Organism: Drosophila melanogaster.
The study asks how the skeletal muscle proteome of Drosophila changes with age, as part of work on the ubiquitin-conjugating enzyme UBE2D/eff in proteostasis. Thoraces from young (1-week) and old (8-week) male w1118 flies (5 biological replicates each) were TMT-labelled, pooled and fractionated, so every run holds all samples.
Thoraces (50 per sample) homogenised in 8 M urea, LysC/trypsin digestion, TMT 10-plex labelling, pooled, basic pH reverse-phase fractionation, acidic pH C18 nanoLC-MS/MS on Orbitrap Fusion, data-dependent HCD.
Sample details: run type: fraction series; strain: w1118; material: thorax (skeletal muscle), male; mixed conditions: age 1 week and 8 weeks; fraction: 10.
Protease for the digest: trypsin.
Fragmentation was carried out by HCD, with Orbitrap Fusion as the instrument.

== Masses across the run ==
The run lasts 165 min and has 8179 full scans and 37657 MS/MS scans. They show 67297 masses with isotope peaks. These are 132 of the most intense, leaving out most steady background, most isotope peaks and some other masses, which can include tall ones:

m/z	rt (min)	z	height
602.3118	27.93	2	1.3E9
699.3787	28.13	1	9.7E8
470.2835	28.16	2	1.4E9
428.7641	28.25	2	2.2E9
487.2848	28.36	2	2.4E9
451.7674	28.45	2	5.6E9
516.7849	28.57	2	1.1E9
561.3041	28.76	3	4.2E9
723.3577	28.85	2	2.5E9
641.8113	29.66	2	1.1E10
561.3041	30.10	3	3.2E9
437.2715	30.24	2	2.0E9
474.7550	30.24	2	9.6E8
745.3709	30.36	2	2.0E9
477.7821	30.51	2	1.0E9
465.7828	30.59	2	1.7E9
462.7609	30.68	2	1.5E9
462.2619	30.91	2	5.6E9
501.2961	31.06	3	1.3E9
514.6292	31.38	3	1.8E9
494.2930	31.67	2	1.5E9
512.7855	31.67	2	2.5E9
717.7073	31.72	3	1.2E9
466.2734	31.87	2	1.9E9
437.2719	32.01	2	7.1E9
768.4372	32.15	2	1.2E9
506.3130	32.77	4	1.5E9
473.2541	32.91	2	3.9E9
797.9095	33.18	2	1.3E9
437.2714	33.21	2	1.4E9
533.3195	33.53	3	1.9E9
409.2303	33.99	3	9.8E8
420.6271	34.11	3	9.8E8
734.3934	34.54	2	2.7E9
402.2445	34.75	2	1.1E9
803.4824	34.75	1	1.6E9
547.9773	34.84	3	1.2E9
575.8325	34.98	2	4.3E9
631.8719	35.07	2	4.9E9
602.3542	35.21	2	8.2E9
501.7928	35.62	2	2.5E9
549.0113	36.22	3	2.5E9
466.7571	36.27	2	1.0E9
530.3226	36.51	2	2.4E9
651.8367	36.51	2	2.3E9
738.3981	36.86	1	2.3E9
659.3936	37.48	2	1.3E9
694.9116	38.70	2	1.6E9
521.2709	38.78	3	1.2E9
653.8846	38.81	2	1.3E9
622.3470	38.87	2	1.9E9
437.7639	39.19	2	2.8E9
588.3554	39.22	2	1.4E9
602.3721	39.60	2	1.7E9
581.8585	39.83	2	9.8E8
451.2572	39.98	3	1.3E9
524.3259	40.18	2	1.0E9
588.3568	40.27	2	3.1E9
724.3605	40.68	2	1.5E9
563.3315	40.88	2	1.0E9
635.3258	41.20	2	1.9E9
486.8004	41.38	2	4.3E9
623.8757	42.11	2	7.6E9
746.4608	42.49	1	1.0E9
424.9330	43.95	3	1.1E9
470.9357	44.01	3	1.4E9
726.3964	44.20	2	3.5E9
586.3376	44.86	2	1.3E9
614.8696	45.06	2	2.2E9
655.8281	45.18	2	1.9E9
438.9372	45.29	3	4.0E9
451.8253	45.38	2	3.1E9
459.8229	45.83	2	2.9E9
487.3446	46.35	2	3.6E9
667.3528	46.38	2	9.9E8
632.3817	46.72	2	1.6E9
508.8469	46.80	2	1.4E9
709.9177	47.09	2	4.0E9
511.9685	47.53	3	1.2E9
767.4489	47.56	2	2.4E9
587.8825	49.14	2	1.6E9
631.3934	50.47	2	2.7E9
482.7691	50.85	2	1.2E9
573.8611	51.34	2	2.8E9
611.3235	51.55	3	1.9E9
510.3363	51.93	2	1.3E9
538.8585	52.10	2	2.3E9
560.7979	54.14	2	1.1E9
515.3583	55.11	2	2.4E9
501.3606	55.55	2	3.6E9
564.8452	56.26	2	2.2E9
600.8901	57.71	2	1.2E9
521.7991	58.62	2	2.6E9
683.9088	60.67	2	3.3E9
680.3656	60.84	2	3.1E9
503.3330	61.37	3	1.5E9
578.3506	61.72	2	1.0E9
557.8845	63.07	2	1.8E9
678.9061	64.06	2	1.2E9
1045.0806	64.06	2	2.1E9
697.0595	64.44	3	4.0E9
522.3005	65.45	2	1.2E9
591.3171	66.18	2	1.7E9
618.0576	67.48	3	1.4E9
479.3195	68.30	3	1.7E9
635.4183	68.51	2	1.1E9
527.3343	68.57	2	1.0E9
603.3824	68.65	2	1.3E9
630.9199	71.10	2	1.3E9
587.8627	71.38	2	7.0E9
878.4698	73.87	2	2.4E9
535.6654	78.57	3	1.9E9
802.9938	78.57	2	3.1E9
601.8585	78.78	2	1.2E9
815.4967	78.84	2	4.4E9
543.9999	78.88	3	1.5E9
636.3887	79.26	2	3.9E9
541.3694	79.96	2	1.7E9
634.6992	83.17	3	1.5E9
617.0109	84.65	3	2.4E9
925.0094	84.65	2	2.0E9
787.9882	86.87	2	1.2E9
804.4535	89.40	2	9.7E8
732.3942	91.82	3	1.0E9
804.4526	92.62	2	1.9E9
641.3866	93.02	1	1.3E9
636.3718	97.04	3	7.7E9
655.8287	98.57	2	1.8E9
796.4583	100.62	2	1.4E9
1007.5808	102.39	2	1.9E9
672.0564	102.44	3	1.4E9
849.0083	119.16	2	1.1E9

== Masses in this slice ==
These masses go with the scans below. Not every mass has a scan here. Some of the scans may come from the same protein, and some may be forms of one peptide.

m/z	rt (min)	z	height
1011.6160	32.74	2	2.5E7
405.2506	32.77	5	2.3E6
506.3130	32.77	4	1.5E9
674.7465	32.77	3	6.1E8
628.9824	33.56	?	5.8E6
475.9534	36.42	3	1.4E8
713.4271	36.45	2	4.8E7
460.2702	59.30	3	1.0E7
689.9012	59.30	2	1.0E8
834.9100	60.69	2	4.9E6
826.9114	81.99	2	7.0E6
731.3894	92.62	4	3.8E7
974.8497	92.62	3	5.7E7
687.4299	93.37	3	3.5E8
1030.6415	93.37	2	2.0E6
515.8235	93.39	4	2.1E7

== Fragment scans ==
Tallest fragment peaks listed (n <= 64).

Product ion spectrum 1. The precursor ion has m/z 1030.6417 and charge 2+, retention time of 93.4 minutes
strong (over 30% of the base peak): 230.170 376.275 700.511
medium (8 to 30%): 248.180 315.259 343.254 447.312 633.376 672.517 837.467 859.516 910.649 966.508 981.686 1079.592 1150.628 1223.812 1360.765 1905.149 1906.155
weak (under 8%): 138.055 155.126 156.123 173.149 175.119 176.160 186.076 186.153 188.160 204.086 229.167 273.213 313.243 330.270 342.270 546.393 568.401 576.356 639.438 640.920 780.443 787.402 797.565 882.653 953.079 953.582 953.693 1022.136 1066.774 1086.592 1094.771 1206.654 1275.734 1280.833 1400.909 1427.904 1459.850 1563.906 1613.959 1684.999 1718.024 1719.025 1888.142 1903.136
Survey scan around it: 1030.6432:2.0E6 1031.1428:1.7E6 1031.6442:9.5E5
Best candidate: (+229.16)-IK(+229.16)PLAIEGFGEAK(+229.16)
Confidence: very strong
Source protein: Troponin T, skeletal muscle (up, P19351)
Peak labels:
230.17: whole tag
700.51: b2
376.28: y1
1360.77: y11
447.31: y2
837.47: y6
672.52: a2
343.25: b1
981.69: b5
315.26: a1
966.51: y7
633.38: y4
859.52: y12^2
1079.59: y8
1150.63: y9
910.65: b4
1223.81: b7
1094.77: b6
882.65: a4
953.69: a5
1613.96: b11
780.44: y5
1719.03: y12+i
576.36: y3
797.57: b3
568.40: internal K(+229.16)PL
1718.02: y12
1685.00: b12
1280.83: b8
640.92: b8^2
1427.90: b9
639.44: internal K(+229.16)PLA
1066.77: a6

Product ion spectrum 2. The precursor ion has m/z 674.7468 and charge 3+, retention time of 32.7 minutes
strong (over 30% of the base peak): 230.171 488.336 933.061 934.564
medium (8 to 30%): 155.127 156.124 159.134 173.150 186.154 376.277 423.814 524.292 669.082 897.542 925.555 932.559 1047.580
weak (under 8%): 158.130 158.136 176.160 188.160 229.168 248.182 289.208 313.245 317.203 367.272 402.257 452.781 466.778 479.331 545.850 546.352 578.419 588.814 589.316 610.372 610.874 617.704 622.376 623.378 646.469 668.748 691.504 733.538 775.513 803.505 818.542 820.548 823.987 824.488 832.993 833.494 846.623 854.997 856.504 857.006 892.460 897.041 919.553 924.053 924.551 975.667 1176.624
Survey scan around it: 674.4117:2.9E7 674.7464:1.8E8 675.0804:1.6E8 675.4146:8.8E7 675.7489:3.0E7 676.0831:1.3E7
Best candidate: (+229.16)-SK(+229.16)EEDELK(+229.16)K(+229.16)
Confidence: very strong
Source protein: Troponin T, skeletal muscle (up, P19351)
Peak labels:
230.17: whole tag
488.34: y4^2
376.28: y1
423.81: y3^2
932.56: b4
1047.58: b5
524.29: b5^2
317.20: b1
733.54: y2
975.67: y4
367.27: y2^2
803.51: b3
668.75: p-H2O^3
402.26: b3^2
289.21: a1
546.35: y5^2+i
846.62: y3
545.85: y5^2
610.87: y6^2+i
823.99: b8^2
479.33: y4-H2O^2
466.78: b4^2
1176.62: b6
589.32: b6^2+i
588.81: b6^2
646.47: a2
610.37: y6^2
775.51: a3

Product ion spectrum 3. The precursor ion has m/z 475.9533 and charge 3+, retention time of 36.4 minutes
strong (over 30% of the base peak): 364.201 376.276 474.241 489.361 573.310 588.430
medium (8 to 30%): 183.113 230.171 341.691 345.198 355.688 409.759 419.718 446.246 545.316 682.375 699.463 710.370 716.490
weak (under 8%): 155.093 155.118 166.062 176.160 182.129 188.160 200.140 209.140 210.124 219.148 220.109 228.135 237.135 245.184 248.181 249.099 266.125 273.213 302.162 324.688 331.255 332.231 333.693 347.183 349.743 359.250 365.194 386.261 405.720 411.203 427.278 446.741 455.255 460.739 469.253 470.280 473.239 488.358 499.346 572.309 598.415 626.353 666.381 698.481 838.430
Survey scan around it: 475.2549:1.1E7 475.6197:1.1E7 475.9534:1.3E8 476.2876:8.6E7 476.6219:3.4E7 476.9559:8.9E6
Best candidate: (+229.16)-DEVHQVLK(+229.16)
Confidence: very strong
Source protein: GH03273p (CG8128, Q961V9)
Peak labels:
474.24: b2
573.31: b3
489.36: y2
376.28: y1
588.43: y3
419.72: b5^2
710.37: b4
355.69: b4^2
545.32: a3
230.17: whole tag
446.25: a2
345.20: b1
716.49: y4
699.46: y4-NH3
682.38: a4
200.14: internal QV-CO
266.13: internal HQ
470.28: p-NH3^3
237.14: internal VH
427.28: y5^2
469.25: b6^2
698.48: y4-H2O
228.14: internal QV
365.19: internal VHQ
245.18: y2^2
838.43: b5
460.74: b6-NH3^2
359.25: y1-NH3
209.14: internal VH-CO
411.20: b5-NH3^2

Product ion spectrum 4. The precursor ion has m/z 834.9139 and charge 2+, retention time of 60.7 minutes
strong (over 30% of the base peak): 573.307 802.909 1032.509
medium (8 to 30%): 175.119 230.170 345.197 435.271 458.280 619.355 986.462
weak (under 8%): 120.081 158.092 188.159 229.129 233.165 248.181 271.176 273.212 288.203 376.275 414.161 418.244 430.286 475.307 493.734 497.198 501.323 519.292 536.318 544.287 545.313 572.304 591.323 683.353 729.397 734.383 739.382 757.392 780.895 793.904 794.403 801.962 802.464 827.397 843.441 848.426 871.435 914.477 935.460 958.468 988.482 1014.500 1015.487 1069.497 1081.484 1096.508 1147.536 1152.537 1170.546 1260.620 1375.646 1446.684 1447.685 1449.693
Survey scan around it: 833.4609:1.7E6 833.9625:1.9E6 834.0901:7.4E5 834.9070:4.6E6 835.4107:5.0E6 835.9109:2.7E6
Best candidate: (+229.16)-DLDPSNDM(+15.99)TFLR
Confidence: strong
Source protein: Dynein light chain roadblock (robl, Q7KMS3)
Peak labels:
573.31: b3
1032.51: y9-CH4SO
802.91: p-CH4SO^2
345.20: b1
619.36: y5-CH4SO
230.17: whole tag
175.12: y1
986.46: b7
435.27: y3
458.28: b2
1096.51: y9
958.47: a7
430.29: a2
414.16: internal DPSN
536.32: y4
757.39: b5
1260.62: y11-CH4SO
120.08: F immonium
271.18: y2-NH3
871.44: b6
158.09: y1-NH3
288.20: y2
1147.54: y10-CH4SO
418.24: y3-NH3
1170.55: b9-CH4SO
843.44: a6
545.31: a3
519.29: y4-NH3
935.46: y8-CH4SO
1069.50: b8-CH4SO
683.35: y5
734.38: y6-CH4SO
848.43: y7-CH4SO
729.40: a5
739.38: b5-H2O

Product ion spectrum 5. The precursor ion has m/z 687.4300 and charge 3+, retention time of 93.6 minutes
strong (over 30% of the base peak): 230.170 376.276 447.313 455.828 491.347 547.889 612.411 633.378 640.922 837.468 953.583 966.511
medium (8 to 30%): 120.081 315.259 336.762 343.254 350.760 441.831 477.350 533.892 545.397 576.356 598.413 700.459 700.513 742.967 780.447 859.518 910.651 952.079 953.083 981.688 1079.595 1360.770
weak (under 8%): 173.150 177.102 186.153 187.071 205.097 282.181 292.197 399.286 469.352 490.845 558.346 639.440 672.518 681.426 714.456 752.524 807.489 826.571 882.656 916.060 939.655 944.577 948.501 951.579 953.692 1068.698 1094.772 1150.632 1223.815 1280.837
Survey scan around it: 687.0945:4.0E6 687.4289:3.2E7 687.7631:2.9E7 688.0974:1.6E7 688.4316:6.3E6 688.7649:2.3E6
The same neutral mass as scan 1, in a different charge state and at about the same time. Shared peaks include scan 1's y4, y5, y6, y7, y8, y9, y11 and y12^2.
Best candidate: (+229.16)-IK(+229.16)PLAIEGFGEAK(+229.16)
Confidence: very strong
Source protein: Troponin T, skeletal muscle (up, P19351)
Peak labels:
491.35: b5^2
230.17: whole tag
633.38: y4
837.47: y6
447.31: y2
455.83: b4^2
612.41: b7^2
547.89: b6^2
640.92: b8^2
966.51: y7
376.28: y1
350.76: b2^2
700.51: b2
981.69: b5
780.45: y5
343.25: b1
576.36: y3
1079.60: y8
315.26: a1
120.08: F immonium
859.52: y12^2
742.97: b10^2
1360.77: y11
910.65: b4
948.50: y7-H2O
807.49: b11^2
1150.63: y9
714.46: b9^2
681.43: p-H2O^3
1094.77: b6
672.52: a2
953.69: a5
177.10: internal GF-CO
282.18: internal PLA
1223.82: b7
187.07: internal EG
639.44: internal K(+229.16)PLA
882.66: a4
399.29: b3^2
1280.84: b8
205.10: internal GF
558.35: y3-H2O

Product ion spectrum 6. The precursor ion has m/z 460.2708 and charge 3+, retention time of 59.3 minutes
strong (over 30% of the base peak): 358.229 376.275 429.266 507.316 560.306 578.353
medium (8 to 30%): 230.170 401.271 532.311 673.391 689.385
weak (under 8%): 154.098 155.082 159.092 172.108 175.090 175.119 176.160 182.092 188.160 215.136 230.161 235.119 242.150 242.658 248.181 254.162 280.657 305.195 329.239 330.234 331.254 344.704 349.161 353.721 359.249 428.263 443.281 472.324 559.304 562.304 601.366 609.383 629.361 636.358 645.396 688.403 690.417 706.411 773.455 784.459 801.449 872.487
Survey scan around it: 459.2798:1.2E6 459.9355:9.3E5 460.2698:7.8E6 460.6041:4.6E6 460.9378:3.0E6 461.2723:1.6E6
Best candidate: (+229.16)-QAMLQAMK(+229.16)
Confidence: very strong
Source protein: Troponin T, skeletal muscle (up, P19351)
Peak labels:
560.31: b3
429.27: b2
376.28: y1
578.35: y3
507.32: y2
358.23: b1
673.39: b4
230.17: whole tag
532.31: a3
689.39: y4-NH3
401.27: a2
801.45: b5
706.41: y4
645.40: a4
330.23: a1
242.15: internal LQ
773.46: a5
688.40: y4-H2O
254.16: y2^2
359.25: y1-NH3
872.49: b6

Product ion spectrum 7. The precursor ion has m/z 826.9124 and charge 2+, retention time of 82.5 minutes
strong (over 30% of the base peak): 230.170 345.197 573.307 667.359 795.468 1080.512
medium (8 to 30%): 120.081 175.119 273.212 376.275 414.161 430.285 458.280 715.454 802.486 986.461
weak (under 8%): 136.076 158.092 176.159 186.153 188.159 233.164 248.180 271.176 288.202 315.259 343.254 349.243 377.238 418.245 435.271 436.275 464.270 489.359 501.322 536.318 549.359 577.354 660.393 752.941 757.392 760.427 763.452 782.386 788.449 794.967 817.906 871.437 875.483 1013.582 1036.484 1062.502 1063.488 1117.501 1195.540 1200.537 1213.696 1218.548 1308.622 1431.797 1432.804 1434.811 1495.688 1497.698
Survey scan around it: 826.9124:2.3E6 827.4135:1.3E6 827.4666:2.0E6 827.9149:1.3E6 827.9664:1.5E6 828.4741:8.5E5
Against scan 4, the neutral mass is about 16.00 Da lighter. Recurring here: scan 4's b3, b5, b6, b7, y1, y2, y3 and y4. Shifted by that mass: scan 4's y5 to 667.36, y9 to 1080.51.
Best candidate: (+229.16)-DLDPSNDMTFLR
Confidence: very strong
Source protein: Dynein light chain roadblock (robl, Q7KMS3)
Peak labels:
1080.51: y9
573.31: b3
230.17: whole tag
667.36: y5
345.20: b1
175.12: y1
986.46: b7
458.28: b2
414.16: internal DPSN
120.08: F immonium
430.29: a2
1063.49: y9-NH3
1062.50: y9-H2O
1308.62: y11
271.18: y2-NH3
158.09: y1-NH3
1117.50: b8
288.20: y2
1195.54: y10
1218.55: b9
418.25: y3-NH3
536.32: y4
1200.54: b9-H2O
757.39: b5
435.27: y3
871.44: b6
817.91: p-H2O^2
782.39: y6

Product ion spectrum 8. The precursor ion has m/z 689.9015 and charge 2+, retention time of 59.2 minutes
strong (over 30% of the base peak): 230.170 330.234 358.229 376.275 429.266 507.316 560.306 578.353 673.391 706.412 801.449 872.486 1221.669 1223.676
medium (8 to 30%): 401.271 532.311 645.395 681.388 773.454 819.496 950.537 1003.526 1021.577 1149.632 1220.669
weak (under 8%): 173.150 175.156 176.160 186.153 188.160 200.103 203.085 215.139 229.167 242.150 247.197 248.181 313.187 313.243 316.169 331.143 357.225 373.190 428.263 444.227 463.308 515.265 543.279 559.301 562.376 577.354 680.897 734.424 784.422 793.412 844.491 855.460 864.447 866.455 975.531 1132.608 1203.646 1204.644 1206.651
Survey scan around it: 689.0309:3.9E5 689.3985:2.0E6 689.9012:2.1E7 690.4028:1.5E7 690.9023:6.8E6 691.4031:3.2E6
The same neutral mass as scan 6, in a different charge state and at about the same time. The peaks in common include scan 6's b3, b4, b5, b6, y1, y2, y3 and y4.
Best candidate: (+229.16)-QAMLQAMK(+229.16)
Confidence: very strong
Source protein: Troponin T, skeletal muscle (up, P19351)
Peak labels:
230.17: whole tag
560.31: b3
358.23: b1
429.27: b2
801.45: b5
376.28: y1
578.35: y3
673.39: b4
706.41: y4
507.32: y2
872.49: b6
330.23: a1
819.50: y5
1021.58: y7
950.54: y6
532.31: a3
401.27: a2
1003.53: b7
681.39: p-NH3^2
773.45: a5
645.40: a4
444.23: internal AMLQ
203.09: internal AM
844.49: a6
242.15: internal LQ
313.19: internal LQA
331.14: internal QAM
975.53: a7
855.46: b6-NH3
200.10: internal QA
784.42: b5-NH3
373.19: internal MLQ
680.90: p-H2O^2
543.28: b3-NH3
316.17: internal AML

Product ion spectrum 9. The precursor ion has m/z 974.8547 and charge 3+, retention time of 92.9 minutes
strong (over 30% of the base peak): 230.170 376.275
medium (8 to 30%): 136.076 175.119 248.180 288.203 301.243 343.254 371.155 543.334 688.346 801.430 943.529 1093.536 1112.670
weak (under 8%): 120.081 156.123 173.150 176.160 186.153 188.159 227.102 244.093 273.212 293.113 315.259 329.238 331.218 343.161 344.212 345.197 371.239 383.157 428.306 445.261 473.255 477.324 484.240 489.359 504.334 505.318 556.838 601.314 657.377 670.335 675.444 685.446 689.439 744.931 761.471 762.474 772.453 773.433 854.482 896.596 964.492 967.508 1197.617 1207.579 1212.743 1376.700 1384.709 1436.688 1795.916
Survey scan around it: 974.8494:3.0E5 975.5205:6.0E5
Best candidate: (+229.16)-NEQSIYENIDFEVSEYK(+229.16)K(+229.16)
Confidence: strong
Source protein: Carnosine dipeptidase 2, isoform A (Cndp2, Q8MT58)
Peak labels:
230.17: whole tag
376.28: y1
688.35: b4
801.43: b5
136.08: Y immonium
1112.67: y5
1093.54: b7
473.26: b2
344.21: b1
964.49: b6
601.31: b3
343.16: internal NID
120.08: F immonium
773.43: a5
445.26: a2
1207.58: b8
670.34: b4-H2O
896.60: y3
556.84: y5^2

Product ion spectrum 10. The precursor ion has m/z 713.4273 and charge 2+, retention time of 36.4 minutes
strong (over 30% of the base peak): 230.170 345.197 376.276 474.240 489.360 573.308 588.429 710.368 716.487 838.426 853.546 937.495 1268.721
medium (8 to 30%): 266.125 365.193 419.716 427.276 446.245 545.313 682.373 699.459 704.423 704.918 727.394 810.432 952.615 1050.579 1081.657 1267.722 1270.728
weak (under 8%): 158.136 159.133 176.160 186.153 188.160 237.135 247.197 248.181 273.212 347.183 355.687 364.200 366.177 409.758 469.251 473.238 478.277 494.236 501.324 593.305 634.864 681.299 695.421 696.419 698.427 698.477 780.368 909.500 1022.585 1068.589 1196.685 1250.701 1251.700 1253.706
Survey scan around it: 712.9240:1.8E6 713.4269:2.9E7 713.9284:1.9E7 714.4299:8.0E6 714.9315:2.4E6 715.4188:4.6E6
The same neutral mass as scan 3, at another charge and at about the same time. Shared peaks include that scan's b5, b5^2, b6^2, y1, y2, y3, y4 and y5^2.
Best candidate: (+229.16)-DEVHQVLK(+229.16)
Confidence: very strong
Source protein: GH03273p (CG8128, Q961V9)
Peak labels:
474.24: b2
573.31: b3
838.43: b5
376.28: y1
489.36: y2
230.17: whole tag
710.37: b4
588.43: y3
853.55: y5
716.49: y4
345.20: b1
937.50: b6
446.25: a2
545.31: a3
682.37: a4
1050.58: b7
952.62: y6
810.43: a5
699.46: y4-NH3
704.92: p-NH3^2
419.72: b5^2
365.19: internal VHQ
266.13: internal HQ
1081.66: y7
704.42: p-H2O^2
427.28: y5^2
909.50: a6
698.48: y4-H2O
478.28: internal HQVL
494.24: internal EVHQ
237.14: internal VH
366.18: internal EVH
355.69: b4^2
469.25: b6^2
1022.59: a7

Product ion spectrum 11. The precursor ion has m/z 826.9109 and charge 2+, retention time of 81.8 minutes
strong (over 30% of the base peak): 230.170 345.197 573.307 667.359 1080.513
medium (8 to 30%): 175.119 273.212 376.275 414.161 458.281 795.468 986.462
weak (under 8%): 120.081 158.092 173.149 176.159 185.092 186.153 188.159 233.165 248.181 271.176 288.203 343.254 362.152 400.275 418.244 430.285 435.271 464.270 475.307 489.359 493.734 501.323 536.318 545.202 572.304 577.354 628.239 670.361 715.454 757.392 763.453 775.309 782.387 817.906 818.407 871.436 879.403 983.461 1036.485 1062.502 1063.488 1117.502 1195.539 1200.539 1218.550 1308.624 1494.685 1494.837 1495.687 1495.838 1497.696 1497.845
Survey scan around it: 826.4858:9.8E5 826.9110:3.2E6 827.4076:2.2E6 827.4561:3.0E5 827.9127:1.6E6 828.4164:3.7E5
Same precursor as scan 7. The peaks in common include scan 7's y2, y3, y4, y5, y6, y9, y10 and y11.
Best candidate: (+229.16)-DLDPSNDMTFLR
Confidence: very strong
Source protein: Dynein light chain roadblock (robl, Q7KMS3)
Peak labels:
1080.51: y9
573.31: b3
667.36: y5
230.17: whole tag
345.20: b1
175.12: y1
986.46: b7
458.28: b2
414.16: internal DPSN
120.08: F immonium
1062.50: y9-H2O
430.29: a2
1308.62: y11
1063.49: y9-NH3
271.18: y2-NH3
757.39: b5
288.20: y2
1200.54: b9-H2O
418.24: y3-NH3
1218.55: b9
158.09: y1-NH3
435.27: y3
1117.50: b8
1195.54: y10
871.44: b6
983.46: y8
536.32: y4
818.41: p-H2O^2+i
879.40: y7-NH3
782.39: y6
185.09: internal PS
817.91: p-H2O^2
545.20: internal PSNDM
670.36: b4

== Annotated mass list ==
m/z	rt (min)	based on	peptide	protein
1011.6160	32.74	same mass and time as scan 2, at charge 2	(+229.16)-SK(+229.16)EEDELK(+229.16)K(+229.16)	up
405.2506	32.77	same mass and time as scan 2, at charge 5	(+229.16)-SK(+229.16)EEDELK(+229.16)K(+229.16)	up
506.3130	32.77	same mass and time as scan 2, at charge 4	(+229.16)-SK(+229.16)EEDELK(+229.16)K(+229.16)	up
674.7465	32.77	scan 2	(+229.16)-SK(+229.16)EEDELK(+229.16)K(+229.16)	up
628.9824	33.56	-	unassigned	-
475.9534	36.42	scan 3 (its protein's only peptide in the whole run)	(+229.16)-DEVHQVLK(+229.16)	GH03273p (Q961V9) (rests on one peptide)
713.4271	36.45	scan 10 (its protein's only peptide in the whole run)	(+229.16)-DEVHQVLK(+229.16)	GH03273p (Q961V9) (rests on one peptide)
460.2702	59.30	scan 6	(+229.16)-QAMLQAMK(+229.16)	up
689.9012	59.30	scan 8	(+229.16)-QAMLQAMK(+229.16)	up
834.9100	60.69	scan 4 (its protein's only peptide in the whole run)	(+229.16)-DLDPSNDM(+15.99)TFLR	robl (rests on one peptide)
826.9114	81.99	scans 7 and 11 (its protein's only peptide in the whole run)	(+229.16)-DLDPSNDMTFLR	robl (rests on one peptide)
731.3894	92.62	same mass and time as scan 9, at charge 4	(+229.16)-NEQSIYENIDFEVSEYK(+229.16)K(+229.16)	Cndp2
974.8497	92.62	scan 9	(+229.16)-NEQSIYENIDFEVSEYK(+229.16)K(+229.16)	Cndp2
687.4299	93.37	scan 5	(+229.16)-IK(+229.16)PLAIEGFGEAK(+229.16)	up
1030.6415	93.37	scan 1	(+229.16)-IK(+229.16)PLAIEGFGEAK(+229.16)	up
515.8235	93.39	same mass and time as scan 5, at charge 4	(+229.16)-IK(+229.16)PLAIEGFGEAK(+229.16)	up

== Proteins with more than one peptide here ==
- Scans 1, 2, 5, 6 and 8: 3 peptides of Troponin T, skeletal muscle (up, P19351). These scans cover residues 65-73, 130-137 and 184-196 of its 397 residues.